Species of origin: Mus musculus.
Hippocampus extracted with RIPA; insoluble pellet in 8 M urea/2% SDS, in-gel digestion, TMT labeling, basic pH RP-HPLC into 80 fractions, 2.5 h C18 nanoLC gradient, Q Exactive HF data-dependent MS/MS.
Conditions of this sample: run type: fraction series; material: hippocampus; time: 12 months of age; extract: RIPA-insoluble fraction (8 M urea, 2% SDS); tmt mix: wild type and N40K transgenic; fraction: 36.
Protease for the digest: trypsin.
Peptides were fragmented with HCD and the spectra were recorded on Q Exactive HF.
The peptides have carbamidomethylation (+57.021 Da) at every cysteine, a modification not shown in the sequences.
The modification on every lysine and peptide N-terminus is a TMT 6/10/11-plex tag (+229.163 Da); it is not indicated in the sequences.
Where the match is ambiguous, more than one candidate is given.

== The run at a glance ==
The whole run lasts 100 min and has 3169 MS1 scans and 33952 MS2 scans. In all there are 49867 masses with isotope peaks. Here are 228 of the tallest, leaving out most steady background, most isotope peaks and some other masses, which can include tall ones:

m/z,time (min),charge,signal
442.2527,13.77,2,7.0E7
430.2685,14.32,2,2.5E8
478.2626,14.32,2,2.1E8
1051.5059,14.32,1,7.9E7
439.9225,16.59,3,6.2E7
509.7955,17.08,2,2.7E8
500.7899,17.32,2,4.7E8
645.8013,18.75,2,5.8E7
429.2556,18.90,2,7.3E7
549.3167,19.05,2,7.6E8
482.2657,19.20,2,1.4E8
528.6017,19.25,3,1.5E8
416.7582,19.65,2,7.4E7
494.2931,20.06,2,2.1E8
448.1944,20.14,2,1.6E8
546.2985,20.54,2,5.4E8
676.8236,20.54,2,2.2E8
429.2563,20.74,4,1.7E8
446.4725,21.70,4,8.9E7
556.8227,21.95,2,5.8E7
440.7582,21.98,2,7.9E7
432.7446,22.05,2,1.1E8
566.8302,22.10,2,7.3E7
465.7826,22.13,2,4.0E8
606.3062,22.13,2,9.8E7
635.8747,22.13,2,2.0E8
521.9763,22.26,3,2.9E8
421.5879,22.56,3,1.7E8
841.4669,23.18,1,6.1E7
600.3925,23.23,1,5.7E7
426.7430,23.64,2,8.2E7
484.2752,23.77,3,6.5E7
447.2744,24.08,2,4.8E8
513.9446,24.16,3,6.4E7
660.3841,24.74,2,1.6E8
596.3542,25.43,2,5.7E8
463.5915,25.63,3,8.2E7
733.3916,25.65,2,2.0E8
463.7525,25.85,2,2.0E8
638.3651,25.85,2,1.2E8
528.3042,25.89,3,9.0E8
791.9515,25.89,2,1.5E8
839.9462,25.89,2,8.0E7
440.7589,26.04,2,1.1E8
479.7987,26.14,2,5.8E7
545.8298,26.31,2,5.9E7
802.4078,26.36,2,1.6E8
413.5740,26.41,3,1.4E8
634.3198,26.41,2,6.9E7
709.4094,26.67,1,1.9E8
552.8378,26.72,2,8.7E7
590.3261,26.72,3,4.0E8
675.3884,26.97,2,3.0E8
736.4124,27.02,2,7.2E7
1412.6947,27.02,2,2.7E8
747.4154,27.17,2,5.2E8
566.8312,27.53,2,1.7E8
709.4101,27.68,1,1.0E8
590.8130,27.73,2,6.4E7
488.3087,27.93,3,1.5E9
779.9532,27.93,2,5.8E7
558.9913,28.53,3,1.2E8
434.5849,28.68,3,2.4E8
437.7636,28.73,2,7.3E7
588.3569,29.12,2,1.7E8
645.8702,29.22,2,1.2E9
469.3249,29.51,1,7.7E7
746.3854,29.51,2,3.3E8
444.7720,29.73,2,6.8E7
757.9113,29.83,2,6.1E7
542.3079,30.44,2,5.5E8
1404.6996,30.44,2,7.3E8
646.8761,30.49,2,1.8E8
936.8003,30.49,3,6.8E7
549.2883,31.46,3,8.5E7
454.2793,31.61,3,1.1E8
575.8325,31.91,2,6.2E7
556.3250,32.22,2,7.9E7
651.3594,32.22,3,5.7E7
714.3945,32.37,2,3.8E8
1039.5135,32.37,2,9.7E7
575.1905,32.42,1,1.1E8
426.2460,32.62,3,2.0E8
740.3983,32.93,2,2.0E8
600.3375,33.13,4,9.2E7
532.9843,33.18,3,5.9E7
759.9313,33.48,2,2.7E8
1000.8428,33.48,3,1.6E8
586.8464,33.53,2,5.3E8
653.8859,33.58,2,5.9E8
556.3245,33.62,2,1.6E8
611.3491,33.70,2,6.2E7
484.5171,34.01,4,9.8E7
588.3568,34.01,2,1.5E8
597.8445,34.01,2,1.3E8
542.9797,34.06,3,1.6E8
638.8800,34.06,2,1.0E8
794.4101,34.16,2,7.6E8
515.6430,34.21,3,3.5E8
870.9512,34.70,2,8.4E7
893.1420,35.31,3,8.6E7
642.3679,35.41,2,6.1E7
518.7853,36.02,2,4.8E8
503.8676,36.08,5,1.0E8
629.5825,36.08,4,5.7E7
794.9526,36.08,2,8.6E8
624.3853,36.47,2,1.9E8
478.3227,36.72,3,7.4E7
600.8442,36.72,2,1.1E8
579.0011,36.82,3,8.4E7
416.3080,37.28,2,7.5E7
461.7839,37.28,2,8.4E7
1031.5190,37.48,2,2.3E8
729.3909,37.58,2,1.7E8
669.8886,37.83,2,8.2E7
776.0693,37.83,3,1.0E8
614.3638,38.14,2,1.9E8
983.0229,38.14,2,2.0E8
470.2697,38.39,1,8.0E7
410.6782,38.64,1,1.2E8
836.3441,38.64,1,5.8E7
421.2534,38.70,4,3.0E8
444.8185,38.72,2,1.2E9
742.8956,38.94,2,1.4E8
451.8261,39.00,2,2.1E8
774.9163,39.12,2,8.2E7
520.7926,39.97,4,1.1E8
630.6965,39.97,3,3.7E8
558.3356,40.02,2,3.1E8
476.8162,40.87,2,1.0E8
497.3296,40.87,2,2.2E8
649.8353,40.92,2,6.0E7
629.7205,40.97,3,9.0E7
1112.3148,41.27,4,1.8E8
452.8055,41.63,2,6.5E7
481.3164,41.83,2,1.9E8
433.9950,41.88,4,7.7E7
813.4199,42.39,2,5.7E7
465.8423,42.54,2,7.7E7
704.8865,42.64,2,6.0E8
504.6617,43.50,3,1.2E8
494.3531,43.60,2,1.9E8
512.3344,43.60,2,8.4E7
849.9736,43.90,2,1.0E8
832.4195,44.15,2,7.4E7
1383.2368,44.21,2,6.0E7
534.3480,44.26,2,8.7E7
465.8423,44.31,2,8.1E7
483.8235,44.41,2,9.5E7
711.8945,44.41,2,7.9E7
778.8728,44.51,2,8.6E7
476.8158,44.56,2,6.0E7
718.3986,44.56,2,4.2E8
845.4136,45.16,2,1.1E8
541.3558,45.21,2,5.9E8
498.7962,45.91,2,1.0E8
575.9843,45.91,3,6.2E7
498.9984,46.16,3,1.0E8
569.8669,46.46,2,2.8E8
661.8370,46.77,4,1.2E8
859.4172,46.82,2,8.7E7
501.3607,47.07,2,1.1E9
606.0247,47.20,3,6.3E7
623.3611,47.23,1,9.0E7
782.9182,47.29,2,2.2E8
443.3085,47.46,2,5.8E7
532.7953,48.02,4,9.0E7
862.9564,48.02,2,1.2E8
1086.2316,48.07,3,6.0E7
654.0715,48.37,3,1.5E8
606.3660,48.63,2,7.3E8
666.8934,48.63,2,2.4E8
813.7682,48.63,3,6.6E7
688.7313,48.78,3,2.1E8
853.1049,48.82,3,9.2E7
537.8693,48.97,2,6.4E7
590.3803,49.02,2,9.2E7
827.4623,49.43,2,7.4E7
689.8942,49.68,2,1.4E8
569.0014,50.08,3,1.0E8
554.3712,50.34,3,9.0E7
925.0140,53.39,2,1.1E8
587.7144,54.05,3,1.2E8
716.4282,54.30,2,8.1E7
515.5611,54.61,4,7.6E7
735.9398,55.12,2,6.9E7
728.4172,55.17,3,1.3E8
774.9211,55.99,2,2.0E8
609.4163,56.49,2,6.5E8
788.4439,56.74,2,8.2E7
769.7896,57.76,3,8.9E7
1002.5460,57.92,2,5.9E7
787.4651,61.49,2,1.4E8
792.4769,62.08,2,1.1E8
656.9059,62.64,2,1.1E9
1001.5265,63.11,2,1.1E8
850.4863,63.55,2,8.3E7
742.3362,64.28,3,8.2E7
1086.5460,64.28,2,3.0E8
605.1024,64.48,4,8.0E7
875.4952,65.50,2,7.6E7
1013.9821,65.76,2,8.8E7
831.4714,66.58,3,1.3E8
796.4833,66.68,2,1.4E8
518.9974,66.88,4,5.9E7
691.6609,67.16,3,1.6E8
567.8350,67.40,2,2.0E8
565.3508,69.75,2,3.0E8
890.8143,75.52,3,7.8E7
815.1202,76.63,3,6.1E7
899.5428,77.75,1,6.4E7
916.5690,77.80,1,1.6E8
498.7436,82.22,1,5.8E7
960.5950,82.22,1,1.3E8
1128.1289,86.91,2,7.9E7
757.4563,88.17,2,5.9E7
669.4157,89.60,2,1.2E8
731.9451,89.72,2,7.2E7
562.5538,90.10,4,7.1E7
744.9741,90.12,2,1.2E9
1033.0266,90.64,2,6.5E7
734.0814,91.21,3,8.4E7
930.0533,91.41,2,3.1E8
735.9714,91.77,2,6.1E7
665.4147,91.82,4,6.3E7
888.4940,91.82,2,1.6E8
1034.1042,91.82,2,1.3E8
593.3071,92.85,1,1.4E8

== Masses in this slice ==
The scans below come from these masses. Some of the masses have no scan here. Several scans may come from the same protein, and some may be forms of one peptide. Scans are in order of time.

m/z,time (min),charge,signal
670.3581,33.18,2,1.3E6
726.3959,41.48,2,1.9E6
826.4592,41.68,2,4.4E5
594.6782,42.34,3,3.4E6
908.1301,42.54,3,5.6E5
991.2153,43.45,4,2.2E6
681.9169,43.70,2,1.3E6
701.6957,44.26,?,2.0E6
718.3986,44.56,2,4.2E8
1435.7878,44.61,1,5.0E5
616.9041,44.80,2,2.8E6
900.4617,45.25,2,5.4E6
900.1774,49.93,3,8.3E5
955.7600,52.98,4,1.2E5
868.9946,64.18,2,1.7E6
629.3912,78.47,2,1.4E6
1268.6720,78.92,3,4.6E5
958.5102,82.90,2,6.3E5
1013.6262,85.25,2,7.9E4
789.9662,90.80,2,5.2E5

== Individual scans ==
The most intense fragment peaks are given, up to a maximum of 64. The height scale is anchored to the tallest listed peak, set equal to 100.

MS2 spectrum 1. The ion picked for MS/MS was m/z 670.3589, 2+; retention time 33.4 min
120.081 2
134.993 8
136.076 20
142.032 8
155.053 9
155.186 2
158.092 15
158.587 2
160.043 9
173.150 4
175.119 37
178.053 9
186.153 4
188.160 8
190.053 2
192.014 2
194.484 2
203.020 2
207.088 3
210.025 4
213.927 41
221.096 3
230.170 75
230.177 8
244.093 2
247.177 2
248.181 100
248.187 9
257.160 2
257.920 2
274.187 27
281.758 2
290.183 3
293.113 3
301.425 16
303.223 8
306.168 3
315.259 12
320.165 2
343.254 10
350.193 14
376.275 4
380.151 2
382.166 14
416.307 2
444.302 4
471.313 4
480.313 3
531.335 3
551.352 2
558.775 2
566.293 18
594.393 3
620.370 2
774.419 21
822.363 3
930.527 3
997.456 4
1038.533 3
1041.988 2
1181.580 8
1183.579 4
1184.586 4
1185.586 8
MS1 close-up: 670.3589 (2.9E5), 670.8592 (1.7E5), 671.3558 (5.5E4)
Candidates, best first:
1. LTSQDYEVR (almost certain, 99%)
Source protein: Chromodomain-helicase-DNA-binding protein 8 (Chd8, Q09XV5)
Assigned peaks: 175.119: y1, 274.187: y2, 566.293: y4, 997.456: y8, 343.254: b1, 444.302: b2, 531.335: b3, 774.419: b5, 158.092: y1-NH3, 257.160: y2-NH3, 315.259: a1, 416.307: a2, 136.076: immonium Y, 230.170: cleaved tag

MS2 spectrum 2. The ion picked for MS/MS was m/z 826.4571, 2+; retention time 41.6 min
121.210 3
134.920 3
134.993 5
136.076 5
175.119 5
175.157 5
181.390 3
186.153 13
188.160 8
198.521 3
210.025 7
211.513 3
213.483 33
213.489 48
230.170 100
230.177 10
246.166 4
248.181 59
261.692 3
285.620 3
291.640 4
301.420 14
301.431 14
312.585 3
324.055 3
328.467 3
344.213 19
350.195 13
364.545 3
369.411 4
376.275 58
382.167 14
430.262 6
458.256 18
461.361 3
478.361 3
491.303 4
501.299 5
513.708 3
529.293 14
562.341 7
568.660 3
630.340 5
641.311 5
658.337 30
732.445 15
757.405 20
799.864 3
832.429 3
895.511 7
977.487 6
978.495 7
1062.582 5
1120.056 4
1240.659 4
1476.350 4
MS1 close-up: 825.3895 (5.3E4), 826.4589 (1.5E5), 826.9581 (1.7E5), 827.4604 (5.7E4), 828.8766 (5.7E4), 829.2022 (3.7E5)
Candidates, best first:
1. NNAEVYGIADK (almost certain, 99%)
Source protein: Trimethylguanosine synthase (Tgs1, Q923W1)
Assigned peaks: 376.275: y1, 491.303: y2, 562.341: y3, 732.445: y5, 895.511: y6, 344.213: b1, 458.256: b2, 529.293: b3, 658.337: b4, 757.405: b5, 977.487: b7, 641.311: b4-NH3, 430.262: a2, 501.299: a3, 630.340: a4, 136.076: immonium Y, 230.170: cleaved tag, 978.495: b7+i

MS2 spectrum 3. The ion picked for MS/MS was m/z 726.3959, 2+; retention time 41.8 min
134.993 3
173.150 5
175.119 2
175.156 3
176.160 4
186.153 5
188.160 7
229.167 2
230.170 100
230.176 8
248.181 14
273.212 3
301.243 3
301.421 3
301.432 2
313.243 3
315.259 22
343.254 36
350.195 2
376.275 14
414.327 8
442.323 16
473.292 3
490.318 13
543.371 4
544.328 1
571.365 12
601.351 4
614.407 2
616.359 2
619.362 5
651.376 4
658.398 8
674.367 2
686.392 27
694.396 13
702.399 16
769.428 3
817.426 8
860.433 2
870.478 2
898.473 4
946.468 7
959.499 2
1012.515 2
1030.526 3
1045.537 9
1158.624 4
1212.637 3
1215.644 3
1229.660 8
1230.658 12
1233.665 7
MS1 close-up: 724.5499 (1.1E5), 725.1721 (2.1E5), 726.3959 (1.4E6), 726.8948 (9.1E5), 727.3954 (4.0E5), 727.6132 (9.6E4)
Candidates, best first:
1. LVEDM[Oxidation]ENK (almost certain, 99%)
Source protein: F-actin-capping protein subunit beta (Capzb, P47757)
Assigned peaks: 376.275: y1, 490.318: y2, 619.362: y3, 343.254: b1, 442.323: b2, 571.365: b3, 686.392: b4, 473.292: y2-NH3, 601.351: y3-H2O, 702.399: y4-CH4SO, 817.426: y5-CH4SO, 946.468: y6-CH4SO, 1045.537: y7-CH4SO, 769.428: b5-CH4SO, 898.473: b6-CH4SO, 1012.515: b7-CH4SO, 315.259: a1, 414.327: a2, 543.371: a3, 658.398: a4, 694.396: precursor-CH4SO^2, 230.170: cleaved tag

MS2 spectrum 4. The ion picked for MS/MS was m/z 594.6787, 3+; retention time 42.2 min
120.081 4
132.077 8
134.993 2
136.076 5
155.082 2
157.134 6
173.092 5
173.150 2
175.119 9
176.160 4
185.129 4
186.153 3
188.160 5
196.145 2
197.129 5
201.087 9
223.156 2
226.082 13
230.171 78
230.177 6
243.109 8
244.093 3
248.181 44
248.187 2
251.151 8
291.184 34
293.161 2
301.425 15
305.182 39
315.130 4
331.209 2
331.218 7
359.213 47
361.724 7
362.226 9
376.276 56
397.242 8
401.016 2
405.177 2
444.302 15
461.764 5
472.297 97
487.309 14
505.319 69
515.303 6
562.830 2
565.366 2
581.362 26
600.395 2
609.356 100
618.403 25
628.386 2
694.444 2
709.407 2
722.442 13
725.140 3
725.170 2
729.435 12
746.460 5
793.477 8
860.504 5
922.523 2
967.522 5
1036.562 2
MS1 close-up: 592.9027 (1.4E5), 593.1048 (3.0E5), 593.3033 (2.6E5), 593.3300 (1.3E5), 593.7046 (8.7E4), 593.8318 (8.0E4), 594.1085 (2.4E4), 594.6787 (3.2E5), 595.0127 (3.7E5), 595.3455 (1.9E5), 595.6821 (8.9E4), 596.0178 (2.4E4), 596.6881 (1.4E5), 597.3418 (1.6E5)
Candidates, best first:
1. ELHLAENQIEK (almost certain, 99%)
Source protein: Leucine-rich repeat-containing protein 40 (Lrrc40, Q9CRC8)
Assigned peaks: 376.276: y1, 505.319: y2, 618.403: y3, 746.460: y4, 860.504: y5, 359.213: b1, 472.297: b2, 609.356: b3, 305.182: b3^2, 722.442: b4, 361.724: b4^2, 793.477: b5, 397.242: b5^2, 922.523: b6, 461.764: b6^2, 1036.562: b7, 487.309: y2-H2O, 600.395: y3-H2O, 729.435: y4-NH3, 331.218: a1, 444.302: a2, 581.362: a3, 694.444: a4, 157.134: internal-LA-CO, 173.092: internal-AE-CO, 185.129: internal-LA, 201.087: internal-AE, 223.156: internal-LH-CO, 226.082: internal-EN-H2O, 243.109: internal-NQ, 244.093: internal-EN, 251.151: internal-LH, 315.130: internal-AEN, 230.171: cleaved tag

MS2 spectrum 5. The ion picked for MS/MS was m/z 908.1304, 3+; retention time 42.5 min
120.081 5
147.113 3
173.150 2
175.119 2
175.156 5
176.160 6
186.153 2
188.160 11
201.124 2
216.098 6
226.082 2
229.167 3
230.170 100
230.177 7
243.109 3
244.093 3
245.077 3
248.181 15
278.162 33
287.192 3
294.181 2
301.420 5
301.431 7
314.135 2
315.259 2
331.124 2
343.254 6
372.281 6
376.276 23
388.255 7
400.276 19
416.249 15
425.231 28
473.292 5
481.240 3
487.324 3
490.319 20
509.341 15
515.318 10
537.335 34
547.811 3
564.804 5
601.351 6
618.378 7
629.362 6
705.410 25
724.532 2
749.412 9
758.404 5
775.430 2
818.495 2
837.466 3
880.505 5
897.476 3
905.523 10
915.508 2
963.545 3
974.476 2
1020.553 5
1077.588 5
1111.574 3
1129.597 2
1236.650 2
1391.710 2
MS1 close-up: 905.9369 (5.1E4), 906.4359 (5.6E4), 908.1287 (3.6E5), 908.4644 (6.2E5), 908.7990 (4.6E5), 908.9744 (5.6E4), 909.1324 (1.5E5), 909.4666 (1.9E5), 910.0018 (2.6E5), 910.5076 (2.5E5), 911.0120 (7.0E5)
Candidates, best first:
1. WVNERVDEETSQDSLSQNK (almost certain, 99%)
Source protein: Trimethylguanosine synthase (Tgs1, Q923W1)
Assigned peaks: 376.276: y1, 490.319: y2, 618.378: y3, 705.410: y4, 818.495: y5, 905.523: y6, 1020.553: y7, 416.249: b1, 515.318: b2, 629.362: b3, 758.404: b4, 564.804: b7^2, 473.292: y2-NH3, 601.351: y3-NH3, 974.476: y15-NH3^2, 897.476: b5-NH3, 1111.574: b7-NH3, 388.255: a1, 487.324: a2, 331.124: internal-SQD, 230.170: cleaved tag

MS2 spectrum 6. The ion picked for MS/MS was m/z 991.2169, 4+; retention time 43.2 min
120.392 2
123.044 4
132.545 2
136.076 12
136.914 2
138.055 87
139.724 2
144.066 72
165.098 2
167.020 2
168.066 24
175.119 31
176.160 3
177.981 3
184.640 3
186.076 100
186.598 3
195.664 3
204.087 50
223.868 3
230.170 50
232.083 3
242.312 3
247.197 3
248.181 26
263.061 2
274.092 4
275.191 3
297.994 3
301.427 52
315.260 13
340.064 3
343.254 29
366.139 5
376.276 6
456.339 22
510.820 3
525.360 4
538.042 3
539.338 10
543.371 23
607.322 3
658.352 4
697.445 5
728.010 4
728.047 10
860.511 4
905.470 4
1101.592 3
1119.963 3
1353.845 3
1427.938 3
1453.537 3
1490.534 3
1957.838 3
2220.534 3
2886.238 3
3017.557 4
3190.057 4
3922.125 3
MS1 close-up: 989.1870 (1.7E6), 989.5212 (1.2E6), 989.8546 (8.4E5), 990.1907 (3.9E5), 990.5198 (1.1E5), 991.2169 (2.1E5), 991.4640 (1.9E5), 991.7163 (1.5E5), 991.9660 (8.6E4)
Candidates, best first: not identified

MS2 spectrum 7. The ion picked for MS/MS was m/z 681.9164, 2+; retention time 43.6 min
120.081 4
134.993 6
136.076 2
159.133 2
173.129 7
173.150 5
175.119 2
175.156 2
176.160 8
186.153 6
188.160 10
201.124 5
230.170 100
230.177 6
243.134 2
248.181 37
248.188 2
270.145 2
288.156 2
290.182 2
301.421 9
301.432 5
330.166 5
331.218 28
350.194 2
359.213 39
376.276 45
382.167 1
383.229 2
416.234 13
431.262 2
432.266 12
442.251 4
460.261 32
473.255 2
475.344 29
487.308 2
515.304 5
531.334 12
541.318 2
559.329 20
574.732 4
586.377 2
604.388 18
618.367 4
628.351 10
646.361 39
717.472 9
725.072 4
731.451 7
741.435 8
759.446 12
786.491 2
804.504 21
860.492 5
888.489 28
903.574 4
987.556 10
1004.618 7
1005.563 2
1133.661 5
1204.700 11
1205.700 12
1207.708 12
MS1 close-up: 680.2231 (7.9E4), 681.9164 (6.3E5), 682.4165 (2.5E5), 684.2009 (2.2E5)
Candidates, best first:
1. ETVSIEVK (almost certain, 99%)
Source protein: Methyl-CpG-binding protein 2 (Mecp2, Q9Z2D6)
Assigned peaks: 376.276: y1, 475.344: y2, 604.388: y3, 717.472: y4, 804.504: y5, 903.574: y6, 1004.618: y7, 359.213: b1, 460.261: b2, 559.329: b3, 646.361: b4, 759.446: b5, 888.489: b6, 987.556: b7, 586.377: y3-H2O, 786.491: y5-H2O, 442.251: b2-H2O, 541.318: b3-H2O, 628.351: b4-H2O, 741.435: b5-H2O, 331.218: a1, 432.266: a2, 531.334: a3, 618.367: a4, 731.451: a5, 860.492: a6, 173.129: internal-TV-CO, 201.124: internal-TV, 243.134: internal-IE, 270.145: internal-TVS-H2O, 288.156: internal-TVS, 330.166: internal-SIE, 230.170: cleaved tag

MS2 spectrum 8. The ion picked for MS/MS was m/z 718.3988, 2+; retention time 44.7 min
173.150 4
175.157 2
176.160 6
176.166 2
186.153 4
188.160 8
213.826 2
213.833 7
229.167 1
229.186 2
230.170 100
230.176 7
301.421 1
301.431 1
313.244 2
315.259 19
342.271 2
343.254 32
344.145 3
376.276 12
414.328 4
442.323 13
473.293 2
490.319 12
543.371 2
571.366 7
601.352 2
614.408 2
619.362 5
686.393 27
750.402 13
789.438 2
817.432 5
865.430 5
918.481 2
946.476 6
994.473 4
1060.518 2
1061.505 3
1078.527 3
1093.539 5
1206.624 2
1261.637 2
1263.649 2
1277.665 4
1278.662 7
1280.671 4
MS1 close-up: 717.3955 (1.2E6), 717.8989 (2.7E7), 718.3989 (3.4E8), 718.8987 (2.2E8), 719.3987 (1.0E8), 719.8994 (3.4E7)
Compared with scan 3, this peptide measures about 15.99 Da lighter. Recurring here: that scan's b1, b2, b3, b4, y1, y2 and y3.
Candidates, best first:
1. LVEDMENK (almost certain, 99%)
Source protein: F-actin-capping protein subunit beta (Capzb, P47757)
Assigned peaks: 376.276: y1, 490.319: y2, 619.362: y3, 750.402: y4, 865.430: y5, 994.473: y6, 1093.539: y7, 343.254: b1, 442.323: b2, 571.366: b3, 686.393: b4, 817.432: b5, 946.476: b6, 1060.518: b7, 473.293: y2-NH3, 601.352: y3-H2O, 315.259: a1, 414.328: a2, 543.371: a3, 789.438: a5, 918.481: a6, 344.145: internal-VED, 230.170: cleaved tag

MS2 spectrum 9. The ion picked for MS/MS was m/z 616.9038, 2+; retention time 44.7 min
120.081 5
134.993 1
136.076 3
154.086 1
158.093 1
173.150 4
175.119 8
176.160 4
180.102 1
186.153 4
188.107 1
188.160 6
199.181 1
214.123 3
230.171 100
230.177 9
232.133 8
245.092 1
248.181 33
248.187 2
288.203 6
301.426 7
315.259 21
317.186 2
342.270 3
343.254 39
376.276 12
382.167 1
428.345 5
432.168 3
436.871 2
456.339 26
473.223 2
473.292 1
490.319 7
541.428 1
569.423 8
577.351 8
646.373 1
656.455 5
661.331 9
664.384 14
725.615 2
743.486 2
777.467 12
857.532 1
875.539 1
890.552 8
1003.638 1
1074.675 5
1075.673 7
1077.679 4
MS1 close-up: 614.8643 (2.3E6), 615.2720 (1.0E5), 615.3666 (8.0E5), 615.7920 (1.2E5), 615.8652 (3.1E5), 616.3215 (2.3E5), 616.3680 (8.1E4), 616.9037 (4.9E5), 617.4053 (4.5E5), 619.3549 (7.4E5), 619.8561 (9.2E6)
Candidates, best first:
1. LIISSNK (more likely than not, 75%)
2. LILSSNK (less likely, 25%)
Source protein: Leucine-rich repeat-containing protein 40 (Lrrc40, Q9CRC8) (or a close relative)
Assigned peaks (first sequence): 376.276: y1, 490.319: y2, 577.351: y3, 664.384: y4, 777.467: y5, 890.552: y6, 343.254: b1, 456.339: b2, 569.423: b3, 656.455: b4, 743.486: b5, 857.532: b6, 473.292: y2-NH3, 646.373: y4-H2O, 315.259: a1, 428.345: a2, 541.428: a3, 230.171: cleaved tag

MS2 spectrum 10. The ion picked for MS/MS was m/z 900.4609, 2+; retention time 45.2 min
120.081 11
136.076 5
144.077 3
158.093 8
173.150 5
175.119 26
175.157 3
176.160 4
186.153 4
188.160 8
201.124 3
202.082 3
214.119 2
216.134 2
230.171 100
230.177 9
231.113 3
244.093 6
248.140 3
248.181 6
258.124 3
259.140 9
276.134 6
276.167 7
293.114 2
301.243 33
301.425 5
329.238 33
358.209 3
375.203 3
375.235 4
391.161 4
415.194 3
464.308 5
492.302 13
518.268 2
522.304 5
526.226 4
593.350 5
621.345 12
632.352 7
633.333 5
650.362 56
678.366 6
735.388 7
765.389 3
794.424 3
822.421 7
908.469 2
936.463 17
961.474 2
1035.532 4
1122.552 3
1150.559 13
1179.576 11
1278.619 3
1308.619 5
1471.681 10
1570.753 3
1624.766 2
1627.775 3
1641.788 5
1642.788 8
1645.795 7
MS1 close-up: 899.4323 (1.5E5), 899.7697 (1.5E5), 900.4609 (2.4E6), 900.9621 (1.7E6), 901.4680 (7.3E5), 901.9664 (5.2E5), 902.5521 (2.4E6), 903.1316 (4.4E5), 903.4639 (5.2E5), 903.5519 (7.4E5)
Candidates, best first:
1. VYEGGSNVDQFVTR (almost certain, 99%)
Source protein: N-terminal EF-hand calcium-binding protein 2 (Necab2, Q91ZP9)
Assigned peaks: 175.119: y1, 276.167: y2, 375.235: y3, 522.304: y4, 650.362: y5, 765.389: y6, 1122.552: y10, 1179.576: y11, 1308.619: y12, 1471.681: y13, 329.238: b1, 492.302: b2, 621.345: b3, 678.366: b4, 735.388: b5, 822.421: b6, 936.463: b7, 1035.532: b8, 1150.559: b9, 1278.619: b10, 158.093: y1-NH3, 259.140: y2-NH3, 358.209: y3-NH3, 632.352: y5-H2O, 633.333: y5-NH3, 961.474: y8-NH3, 301.243: a1, 464.308: a2, 593.350: a3, 794.424: a6, 908.469: a7, 201.124: internal-VT, 202.082: internal-SN, 214.119: internal-NV, 244.093: internal-DQ, 248.140: internal-QF-CO, 276.134: internal-QF, 293.114: internal-YE, 375.203: internal-QFV, 391.161: internal-DQF, 120.081: immonium F, 136.076: immonium Y, 230.171: cleaved tag

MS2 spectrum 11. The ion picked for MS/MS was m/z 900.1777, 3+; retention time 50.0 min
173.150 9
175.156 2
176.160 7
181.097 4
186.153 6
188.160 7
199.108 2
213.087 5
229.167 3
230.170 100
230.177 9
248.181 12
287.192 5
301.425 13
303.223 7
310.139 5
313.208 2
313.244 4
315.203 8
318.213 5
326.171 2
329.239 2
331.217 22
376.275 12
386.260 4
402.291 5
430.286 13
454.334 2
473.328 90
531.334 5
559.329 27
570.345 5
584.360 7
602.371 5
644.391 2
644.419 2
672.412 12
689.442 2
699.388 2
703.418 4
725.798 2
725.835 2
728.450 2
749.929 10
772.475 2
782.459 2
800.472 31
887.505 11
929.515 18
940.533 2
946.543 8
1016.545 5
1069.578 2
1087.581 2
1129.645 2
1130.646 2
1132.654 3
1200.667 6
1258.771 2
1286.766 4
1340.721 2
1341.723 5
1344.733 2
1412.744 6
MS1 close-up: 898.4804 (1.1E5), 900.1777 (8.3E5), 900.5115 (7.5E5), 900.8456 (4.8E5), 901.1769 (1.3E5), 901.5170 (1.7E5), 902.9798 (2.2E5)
Candidates, best first:
1. TVELQEKPDLAESPTEPK (almost certain, 99%)
Source protein: Ribosomal RNA-processing protein 7 homolog A (Rrp7a, Q9D1C9)
Assigned peaks: 376.275: y1, 473.328: y2, 602.371: y3, 703.418: y4, 887.505: y6, 1016.545: y7, 1087.581: y8, 1200.667: y9, 1412.744: y11, 331.217: b1, 430.286: b2, 559.329: b3, 672.412: b4, 800.472: b5, 929.515: b6, 1286.766: b7, 749.929: b9^2, 584.360: y3-H2O, 1069.578: y8-H2O, 782.459: b5-H2O, 303.223: a1, 402.291: a2, 531.334: a3, 644.419: a4, 772.475: a5, 1258.771: a7, 181.097: internal-PT-H2O, 199.108: internal-PT, 213.087: internal-PD, 326.171: internal-PDL, 570.345: internal-KPD, 699.388: internal-EKPD, 728.450: internal-LQEK, 230.170: cleaved tag

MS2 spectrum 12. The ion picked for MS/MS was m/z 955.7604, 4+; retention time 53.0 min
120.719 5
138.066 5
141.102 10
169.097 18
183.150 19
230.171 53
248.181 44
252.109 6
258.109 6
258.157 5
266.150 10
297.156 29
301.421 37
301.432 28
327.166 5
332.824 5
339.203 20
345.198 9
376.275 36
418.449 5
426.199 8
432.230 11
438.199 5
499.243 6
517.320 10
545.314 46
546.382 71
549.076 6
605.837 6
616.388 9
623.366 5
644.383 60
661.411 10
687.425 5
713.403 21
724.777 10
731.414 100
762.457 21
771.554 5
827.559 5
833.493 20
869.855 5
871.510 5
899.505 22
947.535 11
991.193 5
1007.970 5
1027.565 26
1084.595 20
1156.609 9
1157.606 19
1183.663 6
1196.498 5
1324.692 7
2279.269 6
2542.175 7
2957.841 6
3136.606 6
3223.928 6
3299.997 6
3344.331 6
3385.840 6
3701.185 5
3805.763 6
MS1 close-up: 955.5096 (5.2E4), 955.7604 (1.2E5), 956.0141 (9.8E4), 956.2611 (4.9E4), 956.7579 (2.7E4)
Candidates, best first:
1. N[Deamidated]SLVSPAQEPAPLQTAM[Oxidation]EPQTTVVHNATDGIK (about even, 50%)
2. N[Deamidated]SLVSPAQEPAP[Oxidation]LQTAMEPQTTVVHNATDGIK (less likely, 20%)
3. N[Deamidated]SLVSPAQEPAPLQTAMEP[Oxidation]QTTVVHNATDGIK (less likely, 20%)
Source protein: Calcium/calmodulin-dependent protein kinase type II subunit gamma (Camk2g, Q923T9)
Assigned peaks (first sequence): 376.275: y1, 546.382: y3, 661.411: y4, 762.457: y5, 833.493: y6, 947.535: y7, 1084.595: y8, 1183.663: y9, 345.198: b1, 432.230: b2, 545.314: b3, 644.383: b4, 731.414: b5, 899.505: b7, 1027.565: b8, 1156.609: b9, 1324.692: b11, 713.403: b5-H2O, 517.320: a3, 616.388: a4, 871.510: a7, 141.102: internal-PA-CO, 169.097: internal-PA, 252.109: internal-HN, 258.109: internal-QE, 266.150: internal-PAP, 297.156: internal-PAQ, 327.166: internal-PQT, 339.203: internal-PLQ, 426.199: internal-PAQE, 230.171: cleaved tag

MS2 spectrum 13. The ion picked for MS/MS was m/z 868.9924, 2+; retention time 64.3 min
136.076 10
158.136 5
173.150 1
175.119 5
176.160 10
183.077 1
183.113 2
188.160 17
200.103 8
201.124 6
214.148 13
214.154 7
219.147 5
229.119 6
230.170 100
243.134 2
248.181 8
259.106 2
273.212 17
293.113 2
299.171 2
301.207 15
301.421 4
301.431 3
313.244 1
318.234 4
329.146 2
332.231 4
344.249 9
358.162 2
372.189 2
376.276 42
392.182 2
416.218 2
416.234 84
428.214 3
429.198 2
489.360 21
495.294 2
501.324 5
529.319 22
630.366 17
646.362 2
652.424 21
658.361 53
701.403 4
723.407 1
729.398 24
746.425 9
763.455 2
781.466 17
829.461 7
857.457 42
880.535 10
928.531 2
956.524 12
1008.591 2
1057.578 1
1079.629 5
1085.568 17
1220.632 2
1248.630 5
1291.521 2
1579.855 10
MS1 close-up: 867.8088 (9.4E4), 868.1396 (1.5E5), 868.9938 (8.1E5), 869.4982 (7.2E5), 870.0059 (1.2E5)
Candidates, best first:
1. ADLEAQVEYLK (more likely than not, 75%)
Assigned peaks: 376.276: y1, 489.360: y2, 652.424: y3, 781.466: y4, 880.535: y5, 1008.591: y6, 1079.629: y7, 301.207: b1, 416.234: b2, 529.319: b3, 658.361: b4, 729.398: b5, 857.457: b6, 956.524: b7, 1085.568: b8, 1248.630: b9, 763.455: y4-H2O, 273.212: a1, 501.324: a3, 630.366: a4, 701.403: a5, 829.461: a6, 928.531: a7, 1057.578: a8, 1220.632: a9, 200.103: internal-AQ, 201.124: internal-DL-CO, 229.119: internal-DL, 243.134: internal-LE, 293.113: internal-EY, 299.171: internal-AQV, 329.146: internal-EAQ, 358.162: internal-DLE, 392.182: internal-VEY, 428.214: internal-EAQV, 429.198: internal-DLEA, 136.076: immonium Y, 230.170: cleaved tag

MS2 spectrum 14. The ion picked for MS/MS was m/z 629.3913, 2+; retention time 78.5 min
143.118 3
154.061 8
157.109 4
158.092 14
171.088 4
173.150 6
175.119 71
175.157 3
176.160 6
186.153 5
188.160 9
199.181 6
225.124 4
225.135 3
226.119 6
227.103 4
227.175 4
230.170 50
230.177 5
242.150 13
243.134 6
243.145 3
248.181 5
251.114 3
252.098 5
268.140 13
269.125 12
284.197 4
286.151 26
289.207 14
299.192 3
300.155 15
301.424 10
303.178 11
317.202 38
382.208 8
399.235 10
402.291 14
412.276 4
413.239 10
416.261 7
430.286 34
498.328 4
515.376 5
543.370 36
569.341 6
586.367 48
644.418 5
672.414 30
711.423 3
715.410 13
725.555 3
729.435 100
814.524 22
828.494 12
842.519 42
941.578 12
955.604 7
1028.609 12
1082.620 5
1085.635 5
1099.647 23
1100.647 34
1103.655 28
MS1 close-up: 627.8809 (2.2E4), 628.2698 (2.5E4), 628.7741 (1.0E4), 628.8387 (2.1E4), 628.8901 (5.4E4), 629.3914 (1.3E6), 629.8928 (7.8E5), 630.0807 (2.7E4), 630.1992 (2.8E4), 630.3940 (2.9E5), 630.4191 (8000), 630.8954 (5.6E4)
Candidates, best first:
1. SLLEGLLQR (almost certain, 99%)
Source protein: Beta-adrenergic receptor kinase 1 (Grk2, Q99MK8) (or a close relative)
Assigned peaks: 175.119: y1, 303.178: y2, 416.261: y3, 586.367: y5, 715.410: y6, 828.494: y7, 941.578: y8, 317.202: b1, 430.286: b2, 543.370: b3, 672.414: b4, 729.435: b5, 842.519: b6, 955.604: b7, 157.109: y1-H2O, 158.092: y1-NH3, 286.151: y2-NH3, 399.235: y3-NH3, 569.341: y5-NH3, 412.276: b2-H2O, 711.423: b5-H2O, 289.207: a1, 402.291: a2, 515.376: a3, 644.418: a4, 814.524: a6, 199.181: internal-LL-CO, 225.124: internal-LE-H2O, 227.175: internal-LL, 242.150: internal-LQ, 243.134: internal-LE, 284.197: internal-GLL, 300.155: internal-LEG, 413.239: internal-LLEG, 230.170: cleaved tag

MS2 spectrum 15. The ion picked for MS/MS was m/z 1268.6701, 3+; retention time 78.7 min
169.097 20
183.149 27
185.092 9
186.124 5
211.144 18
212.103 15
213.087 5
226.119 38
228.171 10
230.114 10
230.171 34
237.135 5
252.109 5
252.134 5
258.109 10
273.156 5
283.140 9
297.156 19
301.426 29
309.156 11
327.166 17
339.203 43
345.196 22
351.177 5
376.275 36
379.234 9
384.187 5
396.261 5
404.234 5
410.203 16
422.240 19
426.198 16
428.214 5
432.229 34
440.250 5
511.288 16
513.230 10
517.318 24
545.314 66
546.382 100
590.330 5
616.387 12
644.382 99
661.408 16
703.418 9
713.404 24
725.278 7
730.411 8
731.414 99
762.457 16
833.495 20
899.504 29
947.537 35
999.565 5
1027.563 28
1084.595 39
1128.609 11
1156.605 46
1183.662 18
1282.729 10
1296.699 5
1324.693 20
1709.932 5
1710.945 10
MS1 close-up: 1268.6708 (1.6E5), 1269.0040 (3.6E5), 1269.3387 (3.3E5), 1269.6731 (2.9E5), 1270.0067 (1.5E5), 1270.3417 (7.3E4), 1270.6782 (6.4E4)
Candidates, best first:
1. N[Deamidated]SLVSPAQEPAPLQTAMEPQTTVVHNATDGIK (almost certain, 99%)
Source protein: Calcium/calmodulin-dependent protein kinase type II subunit gamma (Camk2g, Q923T9)
Assigned peaks: 376.275: y1, 546.382: y3, 661.408: y4, 762.457: y5, 833.495: y6, 947.537: y7, 1084.595: y8, 1183.662: y9, 1282.729: y10, 1709.932: y14, 345.196: b1, 432.229: b2, 545.314: b3, 644.382: b4, 731.414: b5, 899.504: b7, 1027.563: b8, 1156.605: b9, 1324.693: b11, 713.404: b5-H2O, 404.234: a2, 517.318: a3, 616.387: a4, 703.418: a5, 999.565: a8, 1128.609: a9, 1296.699: a11, 169.097: internal-PA, 183.149: internal-PL-CO, 185.092: internal-SP, 211.144: internal-PL, 212.103: internal-QT-H2O, 226.119: internal-PQ, 230.114: internal-QT, 237.135: internal-VH, 252.109: internal-HN, 258.109: internal-QE, 297.156: internal-PAQ, 309.156: internal-PQT-H2O, 327.166: internal-PQT, 339.203: internal-PLQ, 351.177: internal-VHN, 379.234: internal-PAPL, 384.187: internal-SPAQ, 426.198: internal-PAQE, 428.214: internal-PQTT, 440.250: internal-PLQT, 511.288: internal-PLQTA, 230.171: cleaved tag, 1710.945: y14+i

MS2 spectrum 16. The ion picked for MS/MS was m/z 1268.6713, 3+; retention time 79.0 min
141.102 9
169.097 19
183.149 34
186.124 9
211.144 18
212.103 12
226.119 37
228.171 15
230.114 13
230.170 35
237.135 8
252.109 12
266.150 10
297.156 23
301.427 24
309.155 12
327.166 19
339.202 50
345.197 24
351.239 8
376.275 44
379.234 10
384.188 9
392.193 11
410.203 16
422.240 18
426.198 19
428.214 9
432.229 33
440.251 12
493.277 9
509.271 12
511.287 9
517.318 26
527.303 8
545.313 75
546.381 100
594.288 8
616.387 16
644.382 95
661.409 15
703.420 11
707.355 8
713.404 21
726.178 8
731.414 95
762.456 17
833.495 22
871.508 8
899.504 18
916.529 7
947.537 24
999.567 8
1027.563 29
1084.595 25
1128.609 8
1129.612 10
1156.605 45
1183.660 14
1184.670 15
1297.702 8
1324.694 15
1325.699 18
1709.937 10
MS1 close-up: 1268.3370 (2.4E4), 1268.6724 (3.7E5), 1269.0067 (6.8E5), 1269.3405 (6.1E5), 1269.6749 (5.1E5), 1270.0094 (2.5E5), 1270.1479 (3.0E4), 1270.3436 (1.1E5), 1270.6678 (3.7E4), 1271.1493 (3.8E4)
The same precursor as scan 15 and at about the same time. Recurring here: scan 15's y3, y4, y5, y6, y7, y8, y9 and y14.
Candidates, best first:
1. N[Deamidated]SLVSPAQEPAPLQTAMEPQTTVVHNATDGIK (almost certain, 99%)
Source protein: Calcium/calmodulin-dependent protein kinase type II subunit gamma (Camk2g, Q923T9)
Assigned peaks: 376.275: y1, 546.381: y3, 661.409: y4, 762.456: y5, 833.495: y6, 947.537: y7, 1084.595: y8, 1183.660: y9, 1709.937: y14, 345.197: b1, 432.229: b2, 545.313: b3, 644.382: b4, 731.414: b5, 899.504: b7, 1027.563: b8, 1156.605: b9, 1324.694: b11, 527.303: b3-H2O, 713.404: b5-H2O, 517.318: a3, 616.387: a4, 703.420: a5, 871.508: a7, 999.567: a8, 1128.609: a9, 141.102: internal-PA-CO, 169.097: internal-PA, 183.149: internal-PL-CO, 211.144: internal-PL, 212.103: internal-QT-H2O, 226.119: internal-PQ, 230.114: internal-QT, 237.135: internal-VH, 252.109: internal-HN, 266.150: internal-PAP, 297.156: internal-PAQ, 309.155: internal-PQT-H2O, 327.166: internal-PQT, 339.202: internal-PLQ, 379.234: internal-PAPL, 384.188: internal-SPAQ, 426.198: internal-PAQE, 428.214: internal-PQTT, 440.251: internal-PLQT, 511.287: internal-PLQTA, 594.288: internal-PAQEPA, 230.170: cleaved tag, 1129.612: a9+i, 1184.670: y9+i, 1325.699: b11+i

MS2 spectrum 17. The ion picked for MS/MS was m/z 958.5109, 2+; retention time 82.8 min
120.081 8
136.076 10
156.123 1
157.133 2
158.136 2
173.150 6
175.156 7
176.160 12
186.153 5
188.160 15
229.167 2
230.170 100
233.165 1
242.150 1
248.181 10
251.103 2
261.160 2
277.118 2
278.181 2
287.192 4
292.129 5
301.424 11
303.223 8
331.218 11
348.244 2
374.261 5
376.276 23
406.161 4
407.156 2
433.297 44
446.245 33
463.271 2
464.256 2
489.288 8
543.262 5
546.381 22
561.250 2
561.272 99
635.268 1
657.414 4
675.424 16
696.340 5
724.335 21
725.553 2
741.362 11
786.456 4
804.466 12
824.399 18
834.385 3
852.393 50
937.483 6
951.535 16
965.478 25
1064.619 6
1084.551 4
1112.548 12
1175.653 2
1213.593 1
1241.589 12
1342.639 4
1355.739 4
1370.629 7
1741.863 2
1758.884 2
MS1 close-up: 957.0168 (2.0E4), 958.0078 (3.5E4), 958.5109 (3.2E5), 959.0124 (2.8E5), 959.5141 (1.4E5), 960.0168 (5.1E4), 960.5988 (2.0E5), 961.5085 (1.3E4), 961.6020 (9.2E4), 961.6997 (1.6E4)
Candidates, best first:
1. TDDYQLFEELGK (almost certain, 99%)
Source protein: Calcium/calmodulin-dependent protein kinase type II subunit gamma (Camk2g, Q923T9)
Assigned peaks: 376.276: y1, 433.297: y2, 546.381: y3, 675.424: y4, 804.466: y5, 951.535: y6, 1064.619: y7, 1355.739: y9, 331.218: b1, 446.245: b2, 561.272: b3, 724.335: b4, 852.393: b5, 965.478: b6, 1112.548: b7, 1241.589: b8, 1370.629: b9, 657.414: y4-H2O, 786.456: y5-H2O, 1175.653: y8-NH3, 543.262: b3-H2O, 834.385: b5-H2O, 303.223: a1, 696.340: a4, 824.399: a5, 937.483: a6, 1084.551: a7, 1213.593: a8, 1342.639: a9, 233.165: internal-LF-CO, 242.150: internal-QL, 261.160: internal-LF, 277.118: internal-FE, 292.129: internal-YQ, 406.161: internal-FEE, 407.156: internal-DYQ, 120.081: immonium F, 136.076: immonium Y, 230.170: cleaved tag

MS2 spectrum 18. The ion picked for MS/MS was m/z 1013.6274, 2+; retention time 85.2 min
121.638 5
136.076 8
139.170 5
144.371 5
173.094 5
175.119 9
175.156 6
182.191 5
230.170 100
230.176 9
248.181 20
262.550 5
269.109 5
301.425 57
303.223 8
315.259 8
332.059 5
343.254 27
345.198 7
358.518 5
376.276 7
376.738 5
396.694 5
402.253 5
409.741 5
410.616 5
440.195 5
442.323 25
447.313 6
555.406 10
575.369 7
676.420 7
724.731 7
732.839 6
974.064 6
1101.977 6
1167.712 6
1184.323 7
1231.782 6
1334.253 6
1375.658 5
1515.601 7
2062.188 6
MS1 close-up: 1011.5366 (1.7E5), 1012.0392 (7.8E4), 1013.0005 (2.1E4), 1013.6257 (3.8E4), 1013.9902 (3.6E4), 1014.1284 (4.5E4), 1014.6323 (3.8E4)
Candidates, best first:
1. IVLQGNQLAALTQAK (highly likely, 90%)
Source protein: Chromodomain-helicase-DNA-binding protein 8 (Chd8, Q09XV5)
Assigned peaks: 376.276: y1, 447.313: y2, 575.369: y3, 676.420: y4, 343.254: b1, 442.323: b2, 555.406: b3, 315.259: a1, 230.170: cleaved tag

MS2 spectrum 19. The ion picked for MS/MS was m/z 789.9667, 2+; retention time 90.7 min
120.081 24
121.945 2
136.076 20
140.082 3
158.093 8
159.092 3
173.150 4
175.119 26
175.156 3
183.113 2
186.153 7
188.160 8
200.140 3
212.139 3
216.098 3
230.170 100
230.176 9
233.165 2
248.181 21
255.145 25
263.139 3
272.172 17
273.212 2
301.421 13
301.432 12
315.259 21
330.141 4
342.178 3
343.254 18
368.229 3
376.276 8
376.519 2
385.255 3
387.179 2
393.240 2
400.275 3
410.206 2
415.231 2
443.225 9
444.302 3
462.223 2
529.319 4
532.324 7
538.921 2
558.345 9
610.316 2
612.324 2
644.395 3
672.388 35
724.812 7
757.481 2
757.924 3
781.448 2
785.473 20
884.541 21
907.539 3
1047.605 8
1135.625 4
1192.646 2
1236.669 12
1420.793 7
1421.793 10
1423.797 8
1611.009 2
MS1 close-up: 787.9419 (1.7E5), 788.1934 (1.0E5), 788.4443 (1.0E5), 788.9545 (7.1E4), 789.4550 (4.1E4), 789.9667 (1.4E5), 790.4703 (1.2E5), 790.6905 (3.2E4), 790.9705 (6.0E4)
Candidates, best first:
1. ITNNIVYFLPR (almost certain, 99%)
Source protein: Trimethylguanosine synthase (Tgs1, Q923W1)
Assigned peaks: 175.119: y1, 272.172: y2, 385.255: y3, 532.324: y4, 907.539: y7, 1135.625: y9, 1236.669: y10, 343.254: b1, 444.302: b2, 558.345: b3, 672.388: b4, 785.473: b5, 884.541: b6, 1047.605: b7, 158.093: y1-NH3, 255.145: y2-NH3, 368.229: y3-NH3, 315.259: a1, 644.395: a4, 757.481: a5, 781.448: precursor-NH3^2, 216.098: internal-TN, 263.139: internal-VY, 330.141: internal-TNN, 342.178: internal-NNI, 410.206: internal-VYF, 443.225: internal-TNNI, 120.081: immonium F, 136.076: immonium Y, 230.170: cleaved tag

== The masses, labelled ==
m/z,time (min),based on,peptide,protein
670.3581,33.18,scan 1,LTSQDYEVR,Chd8
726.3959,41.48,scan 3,LVEDM[Oxidation]ENK,Capzb
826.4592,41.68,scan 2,NNAEVYGIADK,Tgs1
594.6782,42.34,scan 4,ELHLAENQIEK,Lrrc40
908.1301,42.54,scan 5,WVNERVDEETSQDSLSQNK,Tgs1
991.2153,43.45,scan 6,unlabelled,-
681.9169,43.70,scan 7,ETVSIEVK,Mecp2
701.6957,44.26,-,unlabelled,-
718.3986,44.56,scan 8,LVEDMENK,Capzb
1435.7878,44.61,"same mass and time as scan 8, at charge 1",LVEDMENK,Capzb
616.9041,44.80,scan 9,LIISSNK (I or L uncertain),Lrrc40 (or a close relative)
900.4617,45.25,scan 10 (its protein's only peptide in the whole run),VYEGGSNVDQFVTR,Necab2 (rests on one peptide)
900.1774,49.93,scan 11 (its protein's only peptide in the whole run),TVELQEKPDLAESPTEPK,Rrp7a (rests on one peptide)
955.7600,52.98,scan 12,N[Deamidated]SLVSPAQEPAPLQTAM[Oxidation]EPQTTVVHNATDGIK (site uncertain),Camk2g
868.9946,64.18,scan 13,ADLEAQVEYLK (uncertain),-
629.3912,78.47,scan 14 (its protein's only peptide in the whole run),SLLEGLLQR,Grk2 (or a close relative) (rests on one peptide)
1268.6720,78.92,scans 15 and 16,N[Deamidated]SLVSPAQEPAPLQTAMEPQTTVVHNATDGIK,Camk2g
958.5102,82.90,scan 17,TDDYQLFEELGK,Camk2g
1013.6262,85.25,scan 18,IVLQGNQLAALTQAK,Chd8
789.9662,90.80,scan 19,ITNNIVYFLPR,Tgs1

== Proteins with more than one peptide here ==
- Scans 1 and 18: 2 peptides of Chromodomain-helicase-DNA-binding protein 8 (Chd8, Q09XV5). These scans cover residues 314-328 and 2038-2046 of its 2582 residues.
- Scans 2, 5 and 19: 3 peptides of Trimethylguanosine synthase (Tgs1, Q923W1). These scans cover residues 515-533, 722-732 and 789-799 of its 853 residues.
- Scans 4 and 9: 2 peptides of Leucine-rich repeat-containing protein 40 (Lrrc40, Q9CRC8). These scans cover residues 87-93 and 269-279 of its 602 residues. 1 of the peptides could also come from a close relative.
- Scans 12, 15, 16 and 17: 2 peptides of Calcium/calmodulin-dependent protein kinase type II subunit gamma (Camk2g, Q923T9). These scans cover residues 11-22 and 348-379 of its 529 residues.